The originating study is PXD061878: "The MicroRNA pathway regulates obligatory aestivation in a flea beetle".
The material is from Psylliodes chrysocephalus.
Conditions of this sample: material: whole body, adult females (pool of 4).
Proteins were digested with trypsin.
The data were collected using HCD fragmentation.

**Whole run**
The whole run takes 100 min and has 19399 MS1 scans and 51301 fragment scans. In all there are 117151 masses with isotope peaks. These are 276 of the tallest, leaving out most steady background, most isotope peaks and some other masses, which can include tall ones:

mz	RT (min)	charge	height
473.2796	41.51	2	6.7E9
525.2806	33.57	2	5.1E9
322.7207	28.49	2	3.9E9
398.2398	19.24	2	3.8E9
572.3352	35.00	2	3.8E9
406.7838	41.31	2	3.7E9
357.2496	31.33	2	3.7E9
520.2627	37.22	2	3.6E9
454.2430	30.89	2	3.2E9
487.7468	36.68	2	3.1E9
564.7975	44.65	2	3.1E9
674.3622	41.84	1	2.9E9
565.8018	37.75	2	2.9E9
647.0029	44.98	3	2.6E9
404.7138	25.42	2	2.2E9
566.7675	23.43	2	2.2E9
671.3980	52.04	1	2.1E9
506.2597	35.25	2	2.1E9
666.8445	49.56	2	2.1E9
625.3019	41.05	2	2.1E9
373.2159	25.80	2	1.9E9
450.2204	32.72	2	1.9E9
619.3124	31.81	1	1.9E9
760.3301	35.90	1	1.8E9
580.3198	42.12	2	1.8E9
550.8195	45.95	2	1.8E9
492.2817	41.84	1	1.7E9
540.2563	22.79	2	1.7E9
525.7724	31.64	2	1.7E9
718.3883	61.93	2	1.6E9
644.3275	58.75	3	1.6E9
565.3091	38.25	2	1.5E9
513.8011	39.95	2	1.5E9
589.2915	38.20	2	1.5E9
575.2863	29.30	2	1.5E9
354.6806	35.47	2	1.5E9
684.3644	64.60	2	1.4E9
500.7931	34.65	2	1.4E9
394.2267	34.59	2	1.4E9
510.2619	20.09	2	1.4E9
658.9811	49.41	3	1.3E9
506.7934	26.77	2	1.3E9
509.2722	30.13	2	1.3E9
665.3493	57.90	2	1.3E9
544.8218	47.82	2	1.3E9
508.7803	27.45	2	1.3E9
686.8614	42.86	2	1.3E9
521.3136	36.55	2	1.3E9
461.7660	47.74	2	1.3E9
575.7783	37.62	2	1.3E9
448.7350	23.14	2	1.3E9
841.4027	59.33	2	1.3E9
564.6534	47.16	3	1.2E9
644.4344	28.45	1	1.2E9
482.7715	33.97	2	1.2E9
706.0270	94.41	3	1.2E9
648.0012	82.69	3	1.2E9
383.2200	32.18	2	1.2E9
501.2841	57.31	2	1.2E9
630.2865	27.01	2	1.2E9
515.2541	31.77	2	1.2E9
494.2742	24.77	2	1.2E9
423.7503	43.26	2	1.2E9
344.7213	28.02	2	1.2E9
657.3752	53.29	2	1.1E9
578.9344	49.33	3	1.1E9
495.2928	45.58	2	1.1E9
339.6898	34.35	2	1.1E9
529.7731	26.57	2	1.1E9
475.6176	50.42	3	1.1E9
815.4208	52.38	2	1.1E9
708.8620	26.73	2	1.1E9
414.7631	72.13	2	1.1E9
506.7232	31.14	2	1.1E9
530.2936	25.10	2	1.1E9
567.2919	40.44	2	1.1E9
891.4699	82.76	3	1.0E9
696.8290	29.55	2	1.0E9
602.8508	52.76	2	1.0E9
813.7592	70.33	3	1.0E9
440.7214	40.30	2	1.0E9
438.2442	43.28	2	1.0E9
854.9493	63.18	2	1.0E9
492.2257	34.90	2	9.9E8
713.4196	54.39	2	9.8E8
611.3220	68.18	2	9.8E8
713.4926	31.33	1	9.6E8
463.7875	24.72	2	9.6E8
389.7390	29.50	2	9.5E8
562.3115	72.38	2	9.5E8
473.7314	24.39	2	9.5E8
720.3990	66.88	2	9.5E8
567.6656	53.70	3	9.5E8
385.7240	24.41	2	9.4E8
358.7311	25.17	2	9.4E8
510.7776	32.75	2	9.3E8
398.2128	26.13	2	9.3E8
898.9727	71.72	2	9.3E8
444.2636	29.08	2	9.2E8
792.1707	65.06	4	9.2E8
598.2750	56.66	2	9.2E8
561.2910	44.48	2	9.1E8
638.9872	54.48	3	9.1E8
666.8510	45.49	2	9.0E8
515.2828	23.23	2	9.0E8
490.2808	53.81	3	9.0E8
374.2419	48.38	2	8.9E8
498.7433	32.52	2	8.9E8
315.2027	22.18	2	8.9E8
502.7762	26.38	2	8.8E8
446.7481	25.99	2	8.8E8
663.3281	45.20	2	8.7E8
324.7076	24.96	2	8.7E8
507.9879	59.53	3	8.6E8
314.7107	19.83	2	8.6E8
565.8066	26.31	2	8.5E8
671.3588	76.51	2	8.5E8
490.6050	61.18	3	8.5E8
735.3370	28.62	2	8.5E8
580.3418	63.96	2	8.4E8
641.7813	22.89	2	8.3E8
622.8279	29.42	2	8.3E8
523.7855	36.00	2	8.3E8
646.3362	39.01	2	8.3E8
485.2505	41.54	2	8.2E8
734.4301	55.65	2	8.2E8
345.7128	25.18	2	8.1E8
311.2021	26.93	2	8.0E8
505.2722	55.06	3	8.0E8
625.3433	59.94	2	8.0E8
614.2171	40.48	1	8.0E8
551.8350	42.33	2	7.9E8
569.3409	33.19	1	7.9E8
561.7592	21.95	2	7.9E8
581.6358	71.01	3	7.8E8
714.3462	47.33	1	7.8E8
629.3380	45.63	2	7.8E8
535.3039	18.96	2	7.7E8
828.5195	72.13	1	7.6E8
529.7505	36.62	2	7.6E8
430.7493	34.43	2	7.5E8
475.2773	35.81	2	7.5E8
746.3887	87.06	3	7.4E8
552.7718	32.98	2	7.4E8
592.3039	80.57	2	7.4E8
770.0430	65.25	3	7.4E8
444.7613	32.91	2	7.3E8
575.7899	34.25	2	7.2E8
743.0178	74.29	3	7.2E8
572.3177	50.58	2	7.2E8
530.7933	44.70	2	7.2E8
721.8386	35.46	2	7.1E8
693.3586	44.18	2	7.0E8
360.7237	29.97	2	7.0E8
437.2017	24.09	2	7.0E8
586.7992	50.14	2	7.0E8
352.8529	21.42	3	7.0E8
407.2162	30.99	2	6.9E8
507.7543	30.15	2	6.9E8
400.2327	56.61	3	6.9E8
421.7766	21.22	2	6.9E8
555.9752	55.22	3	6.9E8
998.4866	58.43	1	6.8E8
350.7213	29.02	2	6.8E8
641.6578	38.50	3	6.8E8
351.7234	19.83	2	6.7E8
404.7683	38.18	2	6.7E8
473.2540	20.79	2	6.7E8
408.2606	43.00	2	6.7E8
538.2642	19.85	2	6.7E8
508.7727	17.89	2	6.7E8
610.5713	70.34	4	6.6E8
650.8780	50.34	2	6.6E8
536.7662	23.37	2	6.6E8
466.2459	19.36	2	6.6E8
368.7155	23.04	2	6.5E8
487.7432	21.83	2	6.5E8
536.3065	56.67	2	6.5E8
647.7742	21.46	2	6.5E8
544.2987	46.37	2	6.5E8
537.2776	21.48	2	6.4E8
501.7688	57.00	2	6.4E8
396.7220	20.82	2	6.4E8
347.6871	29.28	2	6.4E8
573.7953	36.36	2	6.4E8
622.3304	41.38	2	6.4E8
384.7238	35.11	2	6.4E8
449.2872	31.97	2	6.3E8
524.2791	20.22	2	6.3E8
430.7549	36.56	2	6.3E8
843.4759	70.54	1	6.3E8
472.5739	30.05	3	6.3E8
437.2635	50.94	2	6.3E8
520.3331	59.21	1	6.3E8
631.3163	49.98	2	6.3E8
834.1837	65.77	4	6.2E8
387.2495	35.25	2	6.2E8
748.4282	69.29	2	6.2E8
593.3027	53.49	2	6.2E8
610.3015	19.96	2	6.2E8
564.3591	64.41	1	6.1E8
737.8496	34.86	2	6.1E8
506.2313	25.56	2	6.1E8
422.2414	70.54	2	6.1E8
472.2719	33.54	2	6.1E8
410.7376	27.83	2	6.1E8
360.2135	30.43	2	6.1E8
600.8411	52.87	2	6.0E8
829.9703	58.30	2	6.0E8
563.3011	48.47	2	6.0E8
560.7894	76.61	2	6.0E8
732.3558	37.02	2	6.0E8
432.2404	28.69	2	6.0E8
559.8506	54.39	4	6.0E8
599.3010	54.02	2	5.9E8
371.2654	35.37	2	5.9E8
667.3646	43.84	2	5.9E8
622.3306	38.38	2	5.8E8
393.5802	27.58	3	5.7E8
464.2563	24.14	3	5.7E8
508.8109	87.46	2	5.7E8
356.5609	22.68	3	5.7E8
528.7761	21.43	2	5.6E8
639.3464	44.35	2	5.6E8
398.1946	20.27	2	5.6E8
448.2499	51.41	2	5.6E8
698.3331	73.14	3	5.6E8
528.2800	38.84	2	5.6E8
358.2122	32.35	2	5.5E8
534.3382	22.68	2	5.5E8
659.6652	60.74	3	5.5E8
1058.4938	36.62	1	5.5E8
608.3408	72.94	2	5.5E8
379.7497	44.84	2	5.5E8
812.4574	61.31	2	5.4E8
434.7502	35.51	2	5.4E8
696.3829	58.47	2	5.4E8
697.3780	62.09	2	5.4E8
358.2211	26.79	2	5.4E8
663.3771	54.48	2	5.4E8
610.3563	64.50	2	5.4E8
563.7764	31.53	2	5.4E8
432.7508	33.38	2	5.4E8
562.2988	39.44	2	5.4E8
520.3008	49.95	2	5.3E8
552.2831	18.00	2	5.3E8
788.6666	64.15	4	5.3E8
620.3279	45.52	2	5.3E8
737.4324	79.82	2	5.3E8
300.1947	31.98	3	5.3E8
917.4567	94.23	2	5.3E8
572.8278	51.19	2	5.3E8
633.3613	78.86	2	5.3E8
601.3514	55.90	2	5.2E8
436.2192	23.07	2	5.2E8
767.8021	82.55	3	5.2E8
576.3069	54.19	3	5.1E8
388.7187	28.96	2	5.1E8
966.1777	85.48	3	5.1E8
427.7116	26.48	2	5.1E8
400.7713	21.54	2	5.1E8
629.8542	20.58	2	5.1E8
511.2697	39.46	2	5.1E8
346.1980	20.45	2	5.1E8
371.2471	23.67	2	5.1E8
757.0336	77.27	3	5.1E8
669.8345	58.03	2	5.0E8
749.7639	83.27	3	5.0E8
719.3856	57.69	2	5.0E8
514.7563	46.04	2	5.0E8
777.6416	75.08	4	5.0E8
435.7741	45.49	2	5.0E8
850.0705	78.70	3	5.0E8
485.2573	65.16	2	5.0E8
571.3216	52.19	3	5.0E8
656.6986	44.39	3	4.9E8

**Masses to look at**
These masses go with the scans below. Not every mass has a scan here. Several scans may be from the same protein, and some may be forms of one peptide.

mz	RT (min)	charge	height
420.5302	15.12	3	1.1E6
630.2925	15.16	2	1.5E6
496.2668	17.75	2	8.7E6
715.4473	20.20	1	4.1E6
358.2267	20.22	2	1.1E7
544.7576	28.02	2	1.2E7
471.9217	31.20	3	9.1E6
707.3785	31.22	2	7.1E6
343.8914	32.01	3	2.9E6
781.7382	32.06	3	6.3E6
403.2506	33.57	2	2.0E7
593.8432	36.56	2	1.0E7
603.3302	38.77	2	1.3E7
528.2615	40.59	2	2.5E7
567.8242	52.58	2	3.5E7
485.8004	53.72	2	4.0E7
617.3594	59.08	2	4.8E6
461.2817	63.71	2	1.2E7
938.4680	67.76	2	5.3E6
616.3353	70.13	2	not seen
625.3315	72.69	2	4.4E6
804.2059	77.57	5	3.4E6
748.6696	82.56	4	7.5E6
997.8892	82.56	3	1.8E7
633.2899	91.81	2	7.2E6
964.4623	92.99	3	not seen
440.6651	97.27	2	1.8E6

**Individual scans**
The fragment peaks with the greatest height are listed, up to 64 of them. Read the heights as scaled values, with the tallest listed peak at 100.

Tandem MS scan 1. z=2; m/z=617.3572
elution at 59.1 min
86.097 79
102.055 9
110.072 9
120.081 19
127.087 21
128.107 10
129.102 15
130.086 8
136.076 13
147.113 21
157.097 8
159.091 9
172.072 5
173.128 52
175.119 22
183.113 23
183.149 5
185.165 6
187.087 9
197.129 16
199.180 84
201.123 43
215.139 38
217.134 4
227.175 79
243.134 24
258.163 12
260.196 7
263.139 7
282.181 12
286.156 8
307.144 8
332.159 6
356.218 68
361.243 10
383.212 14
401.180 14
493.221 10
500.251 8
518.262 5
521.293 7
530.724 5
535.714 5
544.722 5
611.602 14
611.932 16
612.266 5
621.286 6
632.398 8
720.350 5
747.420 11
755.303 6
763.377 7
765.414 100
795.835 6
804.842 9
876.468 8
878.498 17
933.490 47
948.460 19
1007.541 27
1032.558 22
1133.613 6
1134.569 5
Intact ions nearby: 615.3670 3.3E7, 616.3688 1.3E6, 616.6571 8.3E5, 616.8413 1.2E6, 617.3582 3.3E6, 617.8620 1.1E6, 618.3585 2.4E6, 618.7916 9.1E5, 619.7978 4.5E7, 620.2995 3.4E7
Leading candidate: LLEIPFSSVTK (firm, 99%)
Explained peaks: y1 at 147.113 | y5 at 521.293 | y7 at 765.414 | y7^2 at 383.212 | y8 at 878.498 | y9 at 1007.541 | b2 at 227.175 | b3 at 356.218 | y1-H2O at 129.102 | y1-NH3 at 130.086 | a2 at 199.180 | internal-VT-CO at 173.128 | internal-VT-H2O at 183.113 | internal-VT at 201.123 | internal-LE-CO at 215.139 | internal-LE at 243.134 | internal-PFS at 332.159 | internal-PFSSV at 518.262 | imm. L/I at 86.097 | imm. E at 102.055 | imm. F at 120.081

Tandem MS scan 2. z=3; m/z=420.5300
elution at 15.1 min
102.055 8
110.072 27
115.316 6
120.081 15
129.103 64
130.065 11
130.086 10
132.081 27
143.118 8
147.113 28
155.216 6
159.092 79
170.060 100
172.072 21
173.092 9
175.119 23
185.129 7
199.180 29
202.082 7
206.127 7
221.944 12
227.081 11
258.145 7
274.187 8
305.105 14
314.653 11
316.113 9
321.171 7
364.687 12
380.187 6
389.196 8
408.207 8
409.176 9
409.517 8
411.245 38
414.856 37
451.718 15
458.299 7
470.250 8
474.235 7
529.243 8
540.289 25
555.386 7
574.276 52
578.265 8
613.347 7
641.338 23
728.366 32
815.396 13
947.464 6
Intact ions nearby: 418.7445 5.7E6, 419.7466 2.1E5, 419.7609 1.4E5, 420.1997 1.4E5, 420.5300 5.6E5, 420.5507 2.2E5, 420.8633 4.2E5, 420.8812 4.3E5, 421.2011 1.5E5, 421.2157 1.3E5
Leading candidate: WGNSSSTEHVR (firm, 99%)
Explained peaks: y1 at 175.119 | y2 at 274.187 | y3 at 411.245 | y3^2 at 206.127 | y4 at 540.289 | y5 at 641.338 | y5^2 at 321.171 | y6 at 728.366 | y6^2 at 364.687 | y7 at 815.396 | y7^2 at 408.207 | y8^2 at 451.718 | precursor-NH3^3 at 414.856 | imm. E at 102.055 | imm. H at 110.072 | imm. W at 159.092

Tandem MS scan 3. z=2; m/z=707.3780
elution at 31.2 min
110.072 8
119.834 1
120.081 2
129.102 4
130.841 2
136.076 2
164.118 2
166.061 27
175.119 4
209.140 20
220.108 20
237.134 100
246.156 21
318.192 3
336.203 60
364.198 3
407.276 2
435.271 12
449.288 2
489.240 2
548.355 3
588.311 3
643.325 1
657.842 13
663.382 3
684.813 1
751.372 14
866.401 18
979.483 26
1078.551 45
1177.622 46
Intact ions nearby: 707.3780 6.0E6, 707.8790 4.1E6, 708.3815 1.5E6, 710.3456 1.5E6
Leading candidate: VHVVIDYVQDAR (firm, 99%)
Explained peaks: y1 at 175.119 | y2 at 246.156 | y4 at 489.240 | y5 at 588.311 | y6 at 751.372 | y7 at 866.401 | y8 at 979.483 | y9 at 1078.551 | y10 at 1177.622 | y11^2 at 657.842 | b2 at 237.134 | b3 at 336.203 | b4 at 435.271 | b5 at 548.355 | b6 at 663.382 | b3-H2O at 318.192 | a2 at 209.140 | a4 at 407.276 | internal-HVVI at 449.288 | imm. H at 110.072 | imm. Y at 136.076

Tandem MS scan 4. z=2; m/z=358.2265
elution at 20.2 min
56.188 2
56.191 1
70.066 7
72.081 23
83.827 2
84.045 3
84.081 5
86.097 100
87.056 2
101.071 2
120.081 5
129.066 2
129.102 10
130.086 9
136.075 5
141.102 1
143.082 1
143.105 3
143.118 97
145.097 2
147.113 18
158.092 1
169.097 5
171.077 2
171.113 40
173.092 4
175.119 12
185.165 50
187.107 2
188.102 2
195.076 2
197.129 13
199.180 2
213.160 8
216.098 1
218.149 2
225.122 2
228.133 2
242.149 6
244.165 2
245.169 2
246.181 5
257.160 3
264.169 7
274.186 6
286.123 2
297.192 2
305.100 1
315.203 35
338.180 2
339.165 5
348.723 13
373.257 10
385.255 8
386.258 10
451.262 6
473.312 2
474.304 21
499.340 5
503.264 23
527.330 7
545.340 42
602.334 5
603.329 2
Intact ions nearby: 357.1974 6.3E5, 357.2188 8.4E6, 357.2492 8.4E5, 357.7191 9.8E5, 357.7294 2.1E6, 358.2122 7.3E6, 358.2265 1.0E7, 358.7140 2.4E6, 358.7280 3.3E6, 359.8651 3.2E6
Leading candidate: GLATVVR (firm, 98%)
Explained peaks: y1 at 175.119 | y2 at 274.186 | y3 at 373.257 | y4 at 474.304 | y5 at 545.340 | b2 at 171.113 | b3 at 242.149 | y1-NH3 at 158.092 | y2-NH3 at 257.160 | y5-H2O at 527.330 | y5-H2O^2 at 264.169 | a2 at 143.118 | internal-AT-CO at 145.097 | internal-AT at 173.092 | imm. V at 72.081 | imm. L/I at 86.097

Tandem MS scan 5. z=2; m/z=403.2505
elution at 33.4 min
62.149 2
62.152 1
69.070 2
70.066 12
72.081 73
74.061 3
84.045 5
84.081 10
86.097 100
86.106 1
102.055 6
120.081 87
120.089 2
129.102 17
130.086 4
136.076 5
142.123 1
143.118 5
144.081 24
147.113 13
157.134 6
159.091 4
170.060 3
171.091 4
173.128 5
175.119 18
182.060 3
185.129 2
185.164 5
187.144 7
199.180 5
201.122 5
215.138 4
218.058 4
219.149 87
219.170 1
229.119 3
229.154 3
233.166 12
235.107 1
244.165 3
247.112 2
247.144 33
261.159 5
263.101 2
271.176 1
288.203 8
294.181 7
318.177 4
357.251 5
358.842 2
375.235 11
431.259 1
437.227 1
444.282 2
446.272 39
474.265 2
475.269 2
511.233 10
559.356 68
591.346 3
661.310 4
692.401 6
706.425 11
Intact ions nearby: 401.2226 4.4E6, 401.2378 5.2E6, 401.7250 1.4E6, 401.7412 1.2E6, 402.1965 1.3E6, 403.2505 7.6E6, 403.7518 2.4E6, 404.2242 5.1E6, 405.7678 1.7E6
Leading candidate: VFLASIR (firm, 99%)
Explained peaks: y1 at 175.119 | y2 at 288.203 | y3 at 375.235 | y4 at 446.272 | y5 at 559.356 | y6 at 706.425 | b2 at 247.144 | y2-NH3 at 271.176 | a2 at 219.149 | internal-LA-CO at 157.134 | internal-SI-CO at 173.128 | internal-LA at 185.129 | internal-SI at 201.122 | internal-FL-CO at 233.166 | internal-FL at 261.159 | imm. V at 72.081 | imm. L/I at 86.097 | imm. F at 120.081
Likely also present: ITFSPLK [z=2] - y1 at 147.113 | b2 at 215.138 | y3 at 357.251 | y4 at 444.282 | y5 at 591.346 | y6 at 692.401

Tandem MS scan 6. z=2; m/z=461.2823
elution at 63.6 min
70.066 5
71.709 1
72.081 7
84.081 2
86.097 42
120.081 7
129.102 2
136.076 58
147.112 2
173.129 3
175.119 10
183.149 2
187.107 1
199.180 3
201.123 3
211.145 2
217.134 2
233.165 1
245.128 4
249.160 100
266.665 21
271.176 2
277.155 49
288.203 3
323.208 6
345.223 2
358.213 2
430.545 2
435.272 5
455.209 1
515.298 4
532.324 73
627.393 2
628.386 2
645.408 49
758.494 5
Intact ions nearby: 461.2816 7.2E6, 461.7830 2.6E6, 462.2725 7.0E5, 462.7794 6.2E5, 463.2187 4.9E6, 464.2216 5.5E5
Leading candidate: YILPFLR (firm, 99%)
Explained peaks: y1 at 175.119 | y2 at 288.203 | y3 at 435.272 | y4 at 532.324 | y4^2 at 266.665 | y5 at 645.408 | y5^2 at 323.208 | y6 at 758.494 | b2 at 277.155 | y2-NH3 at 271.176 | y4-NH3 at 515.298 | y5-NH3 at 628.386 | a2 at 249.160 | internal-LP-CO at 183.149 | internal-LP at 211.145 | internal-PF-CO at 217.134 | internal-PF at 245.128 | internal-LPF at 358.213 | imm. P at 70.066 | imm. L/I at 86.097 | imm. F at 120.081 | imm. Y at 136.076

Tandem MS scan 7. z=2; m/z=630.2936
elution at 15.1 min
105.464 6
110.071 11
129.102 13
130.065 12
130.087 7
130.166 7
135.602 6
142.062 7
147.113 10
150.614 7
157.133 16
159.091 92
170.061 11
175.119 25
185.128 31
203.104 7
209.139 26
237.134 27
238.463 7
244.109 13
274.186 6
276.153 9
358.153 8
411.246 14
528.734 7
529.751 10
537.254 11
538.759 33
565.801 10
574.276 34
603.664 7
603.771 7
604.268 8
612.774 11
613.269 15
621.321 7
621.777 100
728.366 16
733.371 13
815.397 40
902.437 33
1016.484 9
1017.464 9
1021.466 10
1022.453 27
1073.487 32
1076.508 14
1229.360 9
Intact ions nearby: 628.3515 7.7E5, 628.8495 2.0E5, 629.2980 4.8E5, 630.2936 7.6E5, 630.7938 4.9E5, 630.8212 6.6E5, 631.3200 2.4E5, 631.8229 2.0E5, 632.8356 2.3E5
The same neutral mass as scan 2, at another charge and at about the same time. Recurring here: that scan's y1, y2, y3, y6 and y7.
Leading candidate: WGNSSSTEHVR (firm, 99%)
Explained peaks: y1 at 175.119 | y2 at 274.186 | y3 at 411.246 | y6 at 728.366 | y7 at 815.397 | y8 at 902.437 | y9 at 1016.484 | y10 at 1073.487 | y10^2 at 537.254 | b2 at 244.109 | b3 at 358.153 | y10-NH3^2 at 528.734 | precursor-NH3^2 at 621.777 | internal-HV-CO at 209.139 | internal-HV at 237.134 | imm. H at 110.071 | imm. W at 159.091

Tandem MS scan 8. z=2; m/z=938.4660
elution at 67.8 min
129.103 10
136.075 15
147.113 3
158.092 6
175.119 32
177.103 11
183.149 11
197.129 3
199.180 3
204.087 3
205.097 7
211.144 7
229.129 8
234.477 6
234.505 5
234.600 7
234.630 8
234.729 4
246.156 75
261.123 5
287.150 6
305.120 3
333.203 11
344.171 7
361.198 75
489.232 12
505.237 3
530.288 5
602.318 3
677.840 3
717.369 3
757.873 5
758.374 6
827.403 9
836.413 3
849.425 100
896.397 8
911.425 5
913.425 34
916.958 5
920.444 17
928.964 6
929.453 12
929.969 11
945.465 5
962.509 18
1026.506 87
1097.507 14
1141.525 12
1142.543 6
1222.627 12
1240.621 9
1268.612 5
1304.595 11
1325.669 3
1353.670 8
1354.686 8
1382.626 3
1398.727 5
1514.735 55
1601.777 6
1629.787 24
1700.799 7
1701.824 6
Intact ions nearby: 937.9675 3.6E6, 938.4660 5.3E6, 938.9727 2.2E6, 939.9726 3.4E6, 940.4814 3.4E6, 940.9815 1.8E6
Leading candidate: GFRPLYDIPYMFEAR with an M+1 precursor (firm, 99%)
Explained peaks: y1 at 175.119 | y2 at 246.156 | y7 at 913.425 | y8 at 1026.506 | y9 at 1141.525 | y10 at 1304.595 | y12 at 1514.735 | y12^2 at 757.873 | b2 at 205.097 | b3 at 361.198 | b7 at 849.425 | b8 at 962.509 | b9^2 at 530.288 | b10 at 1222.627 | b11 at 1353.670 | b13 at 1629.787 | y1-NH3 at 158.092 | y2-NH3 at 229.129 | y4-NH3 at 505.237 | y7-NH3 at 896.397 | y13-NH3^2 at 827.403 | b3-NH3 at 344.171 | b6-NH3 at 717.369 | a2 at 177.103 | a3 at 333.203 | a11 at 1325.669 | a13 at 1601.777 | precursor-H2O^2 at 928.964 | precursor-NH3^2 at 929.453 | internal-PL-CO at 183.149 | internal-PL at 211.144 | internal-PY at 261.123 | internal-PLYD at 489.232 | internal-PLYDI at 602.318 | imm. Y at 136.075 | y12^2 iso1 at 758.374

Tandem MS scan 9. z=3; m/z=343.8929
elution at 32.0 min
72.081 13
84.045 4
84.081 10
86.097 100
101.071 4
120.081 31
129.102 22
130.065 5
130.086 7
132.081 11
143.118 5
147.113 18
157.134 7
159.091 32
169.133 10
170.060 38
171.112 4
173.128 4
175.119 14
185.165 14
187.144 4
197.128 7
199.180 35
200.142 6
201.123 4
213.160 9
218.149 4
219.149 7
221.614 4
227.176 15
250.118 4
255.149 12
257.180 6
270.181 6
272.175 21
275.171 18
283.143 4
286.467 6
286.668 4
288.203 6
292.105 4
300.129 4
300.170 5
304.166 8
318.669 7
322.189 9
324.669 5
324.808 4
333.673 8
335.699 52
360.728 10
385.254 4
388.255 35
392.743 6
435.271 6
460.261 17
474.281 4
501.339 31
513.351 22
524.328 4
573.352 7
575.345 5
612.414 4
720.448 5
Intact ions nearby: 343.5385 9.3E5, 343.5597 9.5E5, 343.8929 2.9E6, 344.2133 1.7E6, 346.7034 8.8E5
Leading candidate: LGVFVPLRK with an M+1 precursor (fair, 70%)
Explained peaks: y1 at 147.113 | y4 at 513.351 | y4^2 at 257.180 | y5 at 612.414 | b2 at 171.112 | b3 at 270.181 | y1-H2O at 129.102 | y1-NH3 at 130.086 | y3-NH3^2 at 200.142 | a2 at 143.118 | internal-GVF at 304.166 | imm. V at 72.081 | imm. K-NH3 at 84.081 | imm. L/I at 86.097 | imm. F at 120.081

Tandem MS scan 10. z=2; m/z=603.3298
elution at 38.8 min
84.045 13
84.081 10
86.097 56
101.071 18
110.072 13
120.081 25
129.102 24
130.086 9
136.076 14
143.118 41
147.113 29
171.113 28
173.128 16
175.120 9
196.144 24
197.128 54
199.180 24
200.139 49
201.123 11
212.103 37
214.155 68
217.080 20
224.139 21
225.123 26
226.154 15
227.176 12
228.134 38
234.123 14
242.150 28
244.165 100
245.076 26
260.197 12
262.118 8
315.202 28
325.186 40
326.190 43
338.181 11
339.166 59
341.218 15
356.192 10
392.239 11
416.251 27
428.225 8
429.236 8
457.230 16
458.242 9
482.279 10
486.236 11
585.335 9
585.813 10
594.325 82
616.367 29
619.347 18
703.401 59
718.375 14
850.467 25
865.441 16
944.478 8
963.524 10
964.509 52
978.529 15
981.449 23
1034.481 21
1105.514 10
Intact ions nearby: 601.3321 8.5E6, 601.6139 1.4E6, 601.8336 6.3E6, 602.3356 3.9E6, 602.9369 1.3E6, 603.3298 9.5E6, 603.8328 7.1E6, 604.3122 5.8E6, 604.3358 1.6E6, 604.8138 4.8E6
Leading candidate: QLNFSSITAPK (firm, 99%)
Explained peaks: y1 at 147.113 | y2 at 244.165 | y3 at 315.202 | y4 at 416.251 | y6 at 616.367 | y7 at 703.401 | y8 at 850.467 | y9 at 964.509 | b2 at 242.150 | b3 at 356.192 | y1-H2O at 129.102 | y1-NH3 at 130.086 | y2-H2O at 226.154 | b2-H2O at 224.139 | b2-NH3 at 225.123 | b3-H2O at 338.181 | b3-NH3 at 339.166 | b4-NH3 at 486.236 | b9-H2O at 944.478 | a1 at 101.071 | a2 at 214.155 | precursor-H2O^2 at 594.325 | internal-SI-CO at 173.128 | internal-LN-CO at 200.139 | internal-SI at 201.123 | internal-LN at 228.134 | internal-NF-CO at 234.123 | internal-NF at 262.118 | imm. Q-NH3 at 84.045 | imm. K-NH3 at 84.081 | imm. L/I at 86.097 | imm. F at 120.081

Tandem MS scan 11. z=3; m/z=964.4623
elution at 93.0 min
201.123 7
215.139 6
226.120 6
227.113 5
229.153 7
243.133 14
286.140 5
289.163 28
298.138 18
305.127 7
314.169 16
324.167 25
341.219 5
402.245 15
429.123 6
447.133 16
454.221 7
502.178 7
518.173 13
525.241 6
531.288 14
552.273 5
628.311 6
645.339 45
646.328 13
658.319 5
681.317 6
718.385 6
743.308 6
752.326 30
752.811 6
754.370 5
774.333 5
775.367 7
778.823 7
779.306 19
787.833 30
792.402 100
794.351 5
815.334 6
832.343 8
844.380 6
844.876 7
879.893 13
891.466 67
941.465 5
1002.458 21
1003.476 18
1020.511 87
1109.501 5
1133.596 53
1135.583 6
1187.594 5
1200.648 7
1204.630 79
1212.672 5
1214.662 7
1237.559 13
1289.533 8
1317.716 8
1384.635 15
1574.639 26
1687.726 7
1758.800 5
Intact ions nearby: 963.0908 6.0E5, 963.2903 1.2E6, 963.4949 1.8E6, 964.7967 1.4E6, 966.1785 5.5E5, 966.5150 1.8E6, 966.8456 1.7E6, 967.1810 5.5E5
Leading candidate: DKMDNDLGLGDDVDAIALEVFNELNR (firm, 99%)
Explained peaks: y2 at 289.163 | y3 at 402.245 | y4 at 531.288 | y5 at 645.339 | y6 at 792.402 | y7 at 891.466 | y8 at 1020.511 | y9 at 1133.596 | y10 at 1204.630 | y11 at 1317.716 | b7 at 832.343 | b9 at 1002.458 | b12 at 1289.533 | b14^2 at 752.326 | b15 at 1574.639 | b15^2 at 787.833 | b16 at 1687.726 | b16^2 at 844.380 | b17 at 1758.800 | b17^2 at 879.893 | y5-NH3 at 628.311 | y5-H2O^2 at 314.169 | y6-NH3 at 775.367 | y8-NH3 at 1003.476 | y10-NH3 at 1187.594 | y21-H2O^2 at 1135.583 | b2-H2O at 226.120 | b7-NH3 at 815.334 | b14-H2O^2 at 743.308 | b15-H2O^2 at 778.823 | internal-LE-CO at 215.139 | internal-LE at 243.133 | internal-DLG at 286.140 | internal-LGLG at 341.219 | b16^2 iso1 at 844.876

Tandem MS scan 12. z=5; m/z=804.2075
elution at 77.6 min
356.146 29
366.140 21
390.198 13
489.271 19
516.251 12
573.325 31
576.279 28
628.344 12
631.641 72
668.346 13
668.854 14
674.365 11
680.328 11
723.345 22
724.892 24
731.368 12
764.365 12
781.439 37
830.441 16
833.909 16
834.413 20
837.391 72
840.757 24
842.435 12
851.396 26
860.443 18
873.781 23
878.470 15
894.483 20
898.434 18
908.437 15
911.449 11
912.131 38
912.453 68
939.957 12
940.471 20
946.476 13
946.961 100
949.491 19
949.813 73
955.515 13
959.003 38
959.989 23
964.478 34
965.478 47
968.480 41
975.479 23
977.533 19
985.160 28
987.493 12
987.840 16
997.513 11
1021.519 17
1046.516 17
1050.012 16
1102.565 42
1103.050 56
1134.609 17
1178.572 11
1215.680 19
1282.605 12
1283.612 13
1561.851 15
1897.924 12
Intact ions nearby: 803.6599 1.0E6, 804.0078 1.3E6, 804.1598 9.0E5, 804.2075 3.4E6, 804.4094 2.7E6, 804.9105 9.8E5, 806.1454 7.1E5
Leading candidate: GLESLHQIVDKDILPEEYGGTDGKLEDLINFWNEK with an M+2 precursor (good, 90%)
Explained peaks: y3 at 390.198 | y4 at 576.279 | y5 at 723.345 | y6 at 837.391 | y9 at 1178.572 | y15^2 at 911.449 | y16^2 at 939.957 | y17^2 at 968.480 | y18^2 at 1050.012 | y27^3 at 1046.516 | b8 at 878.470 | b9 at 977.533 | b9^2 at 489.271 | b12^2 at 668.346 | b13^2 at 724.892 | b14 at 1561.851 | b14^2 at 781.439 | b16^2 at 894.483 | b17^2 at 959.003 | b26^3 at 946.476 | internal-PEE at 356.146 | b12^2 iso1 at 668.854

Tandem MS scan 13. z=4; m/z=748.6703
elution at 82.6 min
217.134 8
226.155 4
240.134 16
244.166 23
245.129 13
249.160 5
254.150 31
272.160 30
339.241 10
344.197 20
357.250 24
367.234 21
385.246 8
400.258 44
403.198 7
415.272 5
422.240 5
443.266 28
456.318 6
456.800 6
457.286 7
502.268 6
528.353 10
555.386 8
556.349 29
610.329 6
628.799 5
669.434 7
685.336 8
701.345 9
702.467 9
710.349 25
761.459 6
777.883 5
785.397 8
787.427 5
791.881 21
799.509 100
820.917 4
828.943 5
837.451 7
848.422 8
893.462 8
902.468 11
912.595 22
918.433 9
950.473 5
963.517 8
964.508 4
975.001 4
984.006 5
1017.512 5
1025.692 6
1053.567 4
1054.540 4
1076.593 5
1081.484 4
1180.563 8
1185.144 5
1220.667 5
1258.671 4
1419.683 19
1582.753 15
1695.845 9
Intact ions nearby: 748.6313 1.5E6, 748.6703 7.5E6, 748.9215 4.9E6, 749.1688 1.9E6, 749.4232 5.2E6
Leading candidate: LASLPAAYVSERPFATEYILPFVVLPK (firm, 99%)
Explained peaks: y2 at 244.166 | y3 at 357.250 | y4 at 456.318 | y5 at 555.386 | y7 at 799.509 | y7^2 at 400.258 | y8 at 912.595 | y8^2 at 456.800 | y22^3 at 837.451 | b3 at 272.160 | b4 at 385.246 | b8 at 787.427 | b12 at 1258.671 | b17^2 at 902.468 | b18^2 at 984.006 | y2-H2O at 226.155 | y3-H2O at 339.241 | b3-H2O at 254.150 | b4-H2O at 367.234 | b16-H2O^2 at 828.943 | b17-H2O^2 at 893.462 | b18-H2O^2 at 975.001 | internal-PF-CO at 217.134 | internal-PAA at 240.134 | internal-PF at 245.129 | internal-PFV at 344.197 | internal-PAAY at 403.198 | internal-PFVV at 443.266 | internal-PAAYV at 502.268 | internal-PFVVL at 556.349

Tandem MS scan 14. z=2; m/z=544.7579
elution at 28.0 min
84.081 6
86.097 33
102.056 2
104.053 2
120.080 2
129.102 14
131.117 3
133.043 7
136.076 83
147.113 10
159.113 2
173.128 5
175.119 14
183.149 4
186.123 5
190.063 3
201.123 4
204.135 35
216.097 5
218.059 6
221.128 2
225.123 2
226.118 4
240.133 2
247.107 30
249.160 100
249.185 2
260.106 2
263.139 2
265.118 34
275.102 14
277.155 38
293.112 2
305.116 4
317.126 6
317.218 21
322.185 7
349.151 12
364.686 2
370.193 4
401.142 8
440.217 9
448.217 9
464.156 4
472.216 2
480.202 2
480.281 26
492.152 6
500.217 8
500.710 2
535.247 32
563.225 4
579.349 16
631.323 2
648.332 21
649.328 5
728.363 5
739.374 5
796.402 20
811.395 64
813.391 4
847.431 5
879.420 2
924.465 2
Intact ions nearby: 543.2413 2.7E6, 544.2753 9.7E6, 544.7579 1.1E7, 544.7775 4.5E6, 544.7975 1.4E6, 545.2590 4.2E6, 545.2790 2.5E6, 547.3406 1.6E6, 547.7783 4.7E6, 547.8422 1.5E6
Leading candidate: EYGC(cam)VYLGK (firm, 99%)
Explained peaks: y1 at 147.113 | y2 at 204.135 | y3 at 317.218 | y4 at 480.281 | y5 at 579.349 | y6 at 739.374 | y6^2 at 370.193 | y7 at 796.402 | b2 at 293.112 | y1-H2O at 129.102 | y2-H2O at 186.123 | b2-H2O at 275.102 | b4-H2O at 492.152 | a1 at 102.056 | a2 at 265.118 | internal-GC(cam)V at 317.126 | imm. K-NH3 at 84.081 | imm. L/I at 86.097 | imm. C(cam) at 133.043 | imm. Y at 136.076

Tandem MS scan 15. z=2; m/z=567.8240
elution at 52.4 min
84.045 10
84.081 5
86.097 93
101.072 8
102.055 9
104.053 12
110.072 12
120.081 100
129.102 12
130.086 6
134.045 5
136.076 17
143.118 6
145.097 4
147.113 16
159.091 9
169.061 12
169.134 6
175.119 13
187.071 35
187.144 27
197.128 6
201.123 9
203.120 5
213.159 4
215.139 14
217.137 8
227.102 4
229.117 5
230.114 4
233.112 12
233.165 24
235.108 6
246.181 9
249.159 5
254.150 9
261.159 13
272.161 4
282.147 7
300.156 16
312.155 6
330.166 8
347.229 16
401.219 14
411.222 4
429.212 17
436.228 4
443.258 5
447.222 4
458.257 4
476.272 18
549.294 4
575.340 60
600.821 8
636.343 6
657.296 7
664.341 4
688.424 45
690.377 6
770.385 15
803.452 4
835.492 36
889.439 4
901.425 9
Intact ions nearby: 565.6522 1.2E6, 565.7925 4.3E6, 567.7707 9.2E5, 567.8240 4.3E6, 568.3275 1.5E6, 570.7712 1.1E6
Leading candidate: EGLFIVETVK (firm, 99%)
Explained peaks: y1 at 147.113 | y2 at 246.181 | y3 at 347.229 | y4 at 476.272 | y5 at 575.340 | y6 at 688.424 | y7 at 835.492 | b2 at 187.071 | b3 at 300.156 | b4 at 447.222 | y1-H2O at 129.102 | y1-NH3 at 130.086 | y4-H2O at 458.257 | b2-H2O at 169.061 | b3-H2O at 282.147 | b4-H2O at 429.212 | a1 at 102.055 | a3 at 272.161 | internal-TV at 201.123 | internal-IV at 213.159 | internal-VE at 229.117 | internal-LF-CO at 233.165 | internal-LF at 261.159 | internal-VET-H2O at 312.155 | internal-VET at 330.166 | imm. E-H2O at 84.045 | imm. K-NH3 at 84.081 | imm. L/I at 86.097 | imm. F at 120.081

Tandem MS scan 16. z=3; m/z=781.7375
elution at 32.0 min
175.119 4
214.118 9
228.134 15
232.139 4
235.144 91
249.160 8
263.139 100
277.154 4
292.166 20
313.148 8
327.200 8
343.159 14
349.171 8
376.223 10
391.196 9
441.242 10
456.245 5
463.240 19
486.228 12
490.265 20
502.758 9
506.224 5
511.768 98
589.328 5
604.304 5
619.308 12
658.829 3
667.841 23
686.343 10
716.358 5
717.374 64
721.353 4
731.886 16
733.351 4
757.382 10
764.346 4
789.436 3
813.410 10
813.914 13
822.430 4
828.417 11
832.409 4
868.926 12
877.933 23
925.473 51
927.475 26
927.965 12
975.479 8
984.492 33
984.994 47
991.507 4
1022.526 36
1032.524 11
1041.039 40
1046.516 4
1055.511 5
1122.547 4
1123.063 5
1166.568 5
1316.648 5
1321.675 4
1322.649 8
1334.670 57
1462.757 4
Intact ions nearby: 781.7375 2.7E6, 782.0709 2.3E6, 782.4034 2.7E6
Leading candidate: VYLNVEYKPAGSPPAASLHSDK (firm, 99%)
Explained peaks: y3 at 349.171 | y4 at 486.228 | y6 at 686.343 | y7 at 757.382 | y8 at 828.417 | y9 at 925.473 | y9^2 at 463.240 | y10 at 1022.526 | y10^2 at 511.768 | y12 at 1166.568 | y13^2 at 619.308 | y14 at 1334.670 | y14^2 at 667.841 | y15 at 1462.757 | y15^2 at 731.886 | y16^2 at 813.410 | y17^2 at 877.933 | y18^2 at 927.475 | y19^2 at 984.492 | y20^2 at 1041.039 | y21^2 at 1122.547 | b2 at 263.139 | b3 at 376.223 | b4 at 490.265 | b5 at 589.328 | b12 at 1321.675 | y10-H2O^2 at 502.758 | y14-H2O at 1316.648 | y14-H2O^2 at 658.829 | y17-H2O^2 at 868.926 | y19-H2O^2 at 975.479 | b8-H2O at 991.507 | b20-H2O^2 at 1032.524 | a2 at 235.144 | internal-NV at 214.118 | internal-LN at 228.134 | internal-YL-CO at 249.160 | internal-YL at 277.154 | internal-YK at 292.166 | internal-PAGS at 313.148 | internal-LNV at 327.200 | internal-NVE at 343.159 | internal-YLN at 391.196 | internal-LNVE at 456.245 | internal-NVEY at 506.224 | y16^2 iso1 at 813.914 | y19^2 iso1 at 984.994

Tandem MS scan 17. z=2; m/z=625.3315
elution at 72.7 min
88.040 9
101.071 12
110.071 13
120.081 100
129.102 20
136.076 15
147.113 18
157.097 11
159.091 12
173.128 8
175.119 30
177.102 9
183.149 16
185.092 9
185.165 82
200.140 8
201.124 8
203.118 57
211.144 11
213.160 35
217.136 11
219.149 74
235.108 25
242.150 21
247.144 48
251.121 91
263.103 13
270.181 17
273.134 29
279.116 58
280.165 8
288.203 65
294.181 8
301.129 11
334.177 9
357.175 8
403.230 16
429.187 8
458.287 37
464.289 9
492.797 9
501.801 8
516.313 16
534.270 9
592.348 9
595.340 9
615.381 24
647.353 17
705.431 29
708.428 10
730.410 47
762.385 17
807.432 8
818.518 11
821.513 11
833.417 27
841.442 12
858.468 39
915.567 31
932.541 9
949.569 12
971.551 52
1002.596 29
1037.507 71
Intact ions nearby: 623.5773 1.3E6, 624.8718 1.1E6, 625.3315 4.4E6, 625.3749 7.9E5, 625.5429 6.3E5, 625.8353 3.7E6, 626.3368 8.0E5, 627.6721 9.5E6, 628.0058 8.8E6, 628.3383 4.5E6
Leading candidate: VLGFADLMLDR (good, 95%)
Explained peaks: y1 at 175.119 | y3 at 403.230 | y4 at 534.270 | y5 at 647.353 | y6 at 762.385 | y7 at 833.417 | y9 at 1037.507 | b2 at 213.160 | b3 at 270.181 | a2 at 185.165 | imm. D at 88.040 | imm. F at 120.081
Likely also present: VFSPILQGLFK [z=2] - y1 at 147.113 | b2 at 247.144 | y2 at 294.181 | b3 at 334.177 | y4 at 464.289 | y5 at 592.348 | y6 at 705.431 | y7 at 818.518 | y8 at 915.567 | y9 at 1002.596

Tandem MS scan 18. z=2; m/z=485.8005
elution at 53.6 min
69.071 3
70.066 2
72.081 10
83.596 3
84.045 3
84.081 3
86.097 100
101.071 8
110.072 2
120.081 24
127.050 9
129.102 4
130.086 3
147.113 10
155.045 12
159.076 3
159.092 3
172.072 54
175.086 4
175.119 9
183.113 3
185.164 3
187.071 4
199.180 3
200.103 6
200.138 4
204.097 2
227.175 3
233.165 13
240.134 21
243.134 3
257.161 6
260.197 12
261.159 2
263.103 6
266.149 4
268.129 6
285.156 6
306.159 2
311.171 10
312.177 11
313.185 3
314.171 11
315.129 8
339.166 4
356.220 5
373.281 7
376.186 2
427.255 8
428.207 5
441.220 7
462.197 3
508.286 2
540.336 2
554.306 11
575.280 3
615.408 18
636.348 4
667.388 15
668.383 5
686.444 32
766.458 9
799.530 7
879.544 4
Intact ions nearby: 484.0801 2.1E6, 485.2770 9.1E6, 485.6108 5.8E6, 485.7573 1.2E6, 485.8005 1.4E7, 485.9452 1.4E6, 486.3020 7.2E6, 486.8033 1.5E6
Leading candidate: GNIAELLLK (firm, 99%)
Explained peaks: y1 at 147.113 | y2 at 260.197 | y3 at 373.281 | y5 at 615.408 | y6 at 686.444 | y7 at 799.530 | b2 at 172.072 | b3 at 285.156 | y1-H2O at 129.102 | y1-NH3 at 130.086 | b2-NH3 at 155.045 | b3-NH3 at 268.129 | b4-NH3 at 339.166 | a3 at 257.161 | internal-LL-CO at 199.180 | internal-LL at 227.175 | internal-EL at 243.134 | internal-IAE at 314.171 | internal-ELL at 356.220 | internal-IAEL at 427.255 | imm. E-H2O at 84.045 | imm. K-NH3 at 84.081 | imm. L/I at 86.097

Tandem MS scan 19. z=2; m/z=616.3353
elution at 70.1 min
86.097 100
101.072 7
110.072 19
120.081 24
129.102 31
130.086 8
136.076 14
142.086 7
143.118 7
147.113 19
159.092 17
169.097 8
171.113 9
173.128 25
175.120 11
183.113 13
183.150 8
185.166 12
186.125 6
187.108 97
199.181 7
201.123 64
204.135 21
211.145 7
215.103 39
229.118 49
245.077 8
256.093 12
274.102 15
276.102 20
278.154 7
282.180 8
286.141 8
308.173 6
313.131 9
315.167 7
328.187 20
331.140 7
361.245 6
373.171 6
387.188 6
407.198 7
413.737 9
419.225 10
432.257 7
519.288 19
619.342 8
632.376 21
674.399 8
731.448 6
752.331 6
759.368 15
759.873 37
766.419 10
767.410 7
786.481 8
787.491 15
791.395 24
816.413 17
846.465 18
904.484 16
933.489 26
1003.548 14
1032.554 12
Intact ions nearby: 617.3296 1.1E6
Leading candidate: DIVIGDLVEMK (firm, 99%)
Explained peaks: y1 at 147.113 | y2 at 278.154 | y3 at 407.198 | y5 at 619.342 | y7 at 791.395 | y8 at 904.484 | y9 at 1003.548 | b2 at 229.118 | b3 at 328.187 | y1-H2O at 129.102 | y1-NH3 at 130.086 | a2 at 201.123 | internal-IGD at 286.141 | imm. L/I at 86.097

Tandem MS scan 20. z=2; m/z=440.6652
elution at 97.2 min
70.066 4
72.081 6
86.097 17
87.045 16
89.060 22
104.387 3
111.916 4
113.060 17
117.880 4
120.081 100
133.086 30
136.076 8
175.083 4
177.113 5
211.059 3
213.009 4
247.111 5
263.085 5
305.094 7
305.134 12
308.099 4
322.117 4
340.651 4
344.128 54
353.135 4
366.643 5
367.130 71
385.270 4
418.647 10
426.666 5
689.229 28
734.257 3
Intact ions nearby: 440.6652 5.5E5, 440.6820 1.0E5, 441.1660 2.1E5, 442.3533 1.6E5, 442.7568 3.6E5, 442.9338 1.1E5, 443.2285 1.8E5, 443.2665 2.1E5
Leading candidate: no confident match

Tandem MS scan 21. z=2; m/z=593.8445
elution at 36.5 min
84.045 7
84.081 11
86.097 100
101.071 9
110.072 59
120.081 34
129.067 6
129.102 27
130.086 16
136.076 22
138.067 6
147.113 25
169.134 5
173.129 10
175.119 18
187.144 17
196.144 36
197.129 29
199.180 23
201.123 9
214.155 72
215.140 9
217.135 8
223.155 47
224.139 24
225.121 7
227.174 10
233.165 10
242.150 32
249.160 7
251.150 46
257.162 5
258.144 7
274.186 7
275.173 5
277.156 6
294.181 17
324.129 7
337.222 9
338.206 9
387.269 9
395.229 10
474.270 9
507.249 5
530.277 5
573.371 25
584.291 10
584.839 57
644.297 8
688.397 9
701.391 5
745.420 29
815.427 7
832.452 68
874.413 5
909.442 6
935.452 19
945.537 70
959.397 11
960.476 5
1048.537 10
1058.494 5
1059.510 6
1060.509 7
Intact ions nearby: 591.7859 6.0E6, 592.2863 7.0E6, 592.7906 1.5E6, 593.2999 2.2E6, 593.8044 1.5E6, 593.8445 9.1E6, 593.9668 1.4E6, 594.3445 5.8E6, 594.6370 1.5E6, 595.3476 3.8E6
Leading candidate: QILSGDSVIVR (firm, 99%)
Explained peaks: y1 at 175.119 | y2 at 274.186 | y3 at 387.269 | y5 at 573.371 | y6 at 688.397 | y7 at 745.420 | y8 at 832.452 | y9 at 945.537 | b2 at 242.150 | y2-NH3 at 257.162 | y8-NH3 at 815.427 | b2-H2O at 224.139 | b2-NH3 at 225.121 | b3-H2O at 337.222 | b3-NH3 at 338.206 | a1 at 101.071 | a2 at 214.155 | precursor-H2O^2 at 584.839 | internal-LS-CO at 173.129 | internal-IL-CO at 199.180 | internal-LS at 201.123 | internal-IL at 227.174 | internal-LSG at 258.144 | imm. Q-NH3 at 84.045 | imm. L/I at 86.097

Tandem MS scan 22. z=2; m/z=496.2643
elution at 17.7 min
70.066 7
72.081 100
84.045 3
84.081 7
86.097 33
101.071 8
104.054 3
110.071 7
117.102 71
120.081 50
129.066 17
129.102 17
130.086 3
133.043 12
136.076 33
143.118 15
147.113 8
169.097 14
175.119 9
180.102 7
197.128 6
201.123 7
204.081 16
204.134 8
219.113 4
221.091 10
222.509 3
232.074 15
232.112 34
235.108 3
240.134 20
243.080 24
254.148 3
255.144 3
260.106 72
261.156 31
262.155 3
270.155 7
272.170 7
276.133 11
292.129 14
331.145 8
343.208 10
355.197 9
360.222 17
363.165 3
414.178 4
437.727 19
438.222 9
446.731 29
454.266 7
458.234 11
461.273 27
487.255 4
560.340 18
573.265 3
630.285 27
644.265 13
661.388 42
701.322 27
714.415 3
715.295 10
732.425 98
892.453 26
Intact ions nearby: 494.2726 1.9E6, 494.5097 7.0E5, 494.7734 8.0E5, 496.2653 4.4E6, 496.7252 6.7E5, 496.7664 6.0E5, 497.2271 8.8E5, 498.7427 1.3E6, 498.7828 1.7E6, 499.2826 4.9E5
Leading candidate: VC(cam)ATVTVGGK (firm, 99%)
Explained peaks: y1 at 147.113 | y2 at 204.134 | y3 at 261.156 | y4 at 360.222 | y5 at 461.273 | y6 at 560.340 | y7 at 661.388 | y8 at 732.425 | y9 at 892.453 | y9^2 at 446.731 | b2 at 260.106 | b3 at 331.145 | y1-H2O at 129.102 | y1-NH3 at 130.086 | y8-H2O at 714.415 | y9-H2O^2 at 437.727 | y9-NH3^2 at 438.222 | b4-H2O at 414.178 | a2 at 232.112 | precursor-H2O^2 at 487.255 | internal-TV at 201.123 | internal-C(cam)A-CO at 204.081 | internal-C(cam)A at 232.074 | imm. V at 72.081 | imm. K-NH3 at 84.081 | imm. C(cam) at 133.043

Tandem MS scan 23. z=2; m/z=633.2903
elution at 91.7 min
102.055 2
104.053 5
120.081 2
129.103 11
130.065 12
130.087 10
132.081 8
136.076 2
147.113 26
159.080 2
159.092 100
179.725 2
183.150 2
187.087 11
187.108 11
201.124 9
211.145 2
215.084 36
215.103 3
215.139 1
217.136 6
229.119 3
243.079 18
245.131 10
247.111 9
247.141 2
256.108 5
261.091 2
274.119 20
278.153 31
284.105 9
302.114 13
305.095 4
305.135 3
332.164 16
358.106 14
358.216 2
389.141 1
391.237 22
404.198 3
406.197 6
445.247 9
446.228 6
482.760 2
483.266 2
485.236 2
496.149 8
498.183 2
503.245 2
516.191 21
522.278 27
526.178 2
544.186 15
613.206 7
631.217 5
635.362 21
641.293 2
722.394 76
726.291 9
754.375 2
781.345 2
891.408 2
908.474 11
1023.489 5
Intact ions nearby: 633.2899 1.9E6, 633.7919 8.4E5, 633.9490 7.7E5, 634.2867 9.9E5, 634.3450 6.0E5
Leading candidate: C(pyrocam)VDWSIMLMK (fair, 75%)
Explained peaks: y1 at 147.113 | y2 at 278.153 | y3 at 391.237 | y4 at 522.278 | y5 at 635.362 | y6 at 722.394 | y7 at 908.474 | b2 at 243.079 | b3 at 358.106 | b4 at 544.186 | b5 at 631.217 | y1-H2O at 129.103 | y1-NH3 at 130.087 | y7-NH3^2 at 446.228 | y8-H2O^2 at 503.245 | b4-H2O at 526.178 | b5-H2O at 613.206 | b6-H2O at 726.291 | a2 at 215.084 | a4 at 516.191 | internal-VD-CO at 187.108 | internal-SI at 201.124 | internal-VD at 215.103 | internal-IM-CO at 217.136 | internal-IM at 245.131 | internal-WS-H2O at 256.108 | internal-WS at 274.119 | internal-DW at 302.114 | internal-SIM at 332.164 | internal-IML at 358.216 | internal-SIML at 445.247 | imm. M at 104.053 | imm. W at 159.092

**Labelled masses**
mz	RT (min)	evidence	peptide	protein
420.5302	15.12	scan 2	WGNSSSTEHVR	Staphylococcal nuclease domain-containing protein 1 (A0A9P0CYG5)
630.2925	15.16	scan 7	WGNSSSTEHVR	Staphylococcal nuclease domain-containing protein 1 (A0A9P0CYG5)
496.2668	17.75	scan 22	VC(cam)ATVTVGGK	Staphylococcal nuclease domain-containing protein 1 (A0A9P0CYG5)
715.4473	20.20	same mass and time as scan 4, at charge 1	GLATVVR	Staphylococcal nuclease domain-containing protein 1 (A0A9P0CYG5)
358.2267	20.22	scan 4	GLATVVR	Staphylococcal nuclease domain-containing protein 1 (A0A9P0CYG5)
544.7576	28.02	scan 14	EYGC(cam)VYLGK	Staphylococcal nuclease domain-containing protein 1 (A0A9P0CYG5)
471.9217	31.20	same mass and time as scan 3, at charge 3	VHVVIDYVQDAR	Staphylococcal nuclease domain-containing protein 1 (A0A9P0CYG5)
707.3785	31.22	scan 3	VHVVIDYVQDAR	Staphylococcal nuclease domain-containing protein 1 (A0A9P0CYG5)
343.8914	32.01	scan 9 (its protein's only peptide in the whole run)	LGVFVPLRK with an M+1 precursor (uncertain)	CRAL-TRIO domain-containing protein (A0A9P0G783), if the peptide is right (rests on one peptide)
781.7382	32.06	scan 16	VYLNVEYKPAGSPPAASLHSDK	Staphylococcal nuclease domain-containing protein 1 (A0A9P0CYG5)
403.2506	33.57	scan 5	VFLASIR	Staphylococcal nuclease domain-containing protein 1 (A0A9P0CYG5)
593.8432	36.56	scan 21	QILSGDSVIVR	Staphylococcal nuclease domain-containing protein 1 (A0A9P0CYG5)
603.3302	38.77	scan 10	QLNFSSITAPK	Staphylococcal nuclease domain-containing protein 1 (A0A9P0CYG5)
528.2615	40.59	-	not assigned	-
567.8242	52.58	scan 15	EGLFIVETVK	Staphylococcal nuclease domain-containing protein 1 (A0A9P0CYG5)
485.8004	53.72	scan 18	GNIAELLLK	Staphylococcal nuclease domain-containing protein 1 (A0A9P0CYG5)
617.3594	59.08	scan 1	LLEIPFSSVTK	Sodium/potassium-transporting ATPase subunit alpha (A0A9P0GLR5)
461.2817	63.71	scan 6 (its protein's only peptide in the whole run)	YILPFLR	CRAL-TRIO domain-containing protein (A0A9P0G783) (rests on one peptide)
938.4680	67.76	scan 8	GFRPLYDIPYMFEAR with an M+1 precursor	Staphylococcal nuclease domain-containing protein 1 (A0A9P0CYG5)
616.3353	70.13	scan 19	DIVIGDLVEMK	Sodium/potassium-transporting ATPase subunit alpha (A0A9P0GLR5)
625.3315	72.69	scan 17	VLGFADLMLDR	Sodium/potassium-transporting ATPase subunit alpha (A0A9P0GLR5)
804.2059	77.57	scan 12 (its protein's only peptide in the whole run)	GLESLHQIVDKDILPEEYGGTDGKLEDLINFWNEK with an M+2 precursor	CRAL-TRIO domain-containing protein (A0A9P0G783) (rests on one peptide)
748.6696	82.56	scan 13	LASLPAAYVSERPFATEYILPFVVLPK	Staphylococcal nuclease domain-containing protein 1 (A0A9P0CYG5)
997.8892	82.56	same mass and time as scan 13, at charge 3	LASLPAAYVSERPFATEYILPFVVLPK	Staphylococcal nuclease domain-containing protein 1 (A0A9P0CYG5)
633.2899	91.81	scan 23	C(pyrocam)VDWSIMLMK (uncertain)	Staphylococcal nuclease domain-containing protein 1 (A0A9P0CYG5), if the peptide is right
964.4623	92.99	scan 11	DKMDNDLGLGDDVDAIALEVFNELNR	Striatin N-terminal domain-containing protein (A0A9P0CFX0)
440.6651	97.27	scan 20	not assigned	-

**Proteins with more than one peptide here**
- Scans 1, 17 and 19: 3 peptides of Sodium/potassium-transporting ATPase subunit alpha (PSYICH_LOCUS14818, A0A9P0GLR5). These scans cover residues 38-48, 333-343 and 405-415 of its 872 residues.
- Scans 2, 3, 4, 5, 7, 8, 10, 13, 14, 15, 16, 18, 21 and 22: 13 peptides of Staphylococcal nuclease domain-containing protein 1 (PSYICH_LOCUS7864, A0A9P0CYG5). These scans cover residues 18-28, 39-49, 96-104, 153-163, 274-282, 360-366, 387-401, 413-424, 431-440, 450-456, 766-792, 813-834 and 847-856 of its 899 residues. Scan 23 may belong here too.
- Scans 6 and 12: 2 peptides of CRAL-TRIO domain-containing protein (PSYICH_LOCUS2258, A0A9P0G783). These scans cover residues 54-60 and 233-267 of its 284 residues. Scan 9 may belong here too.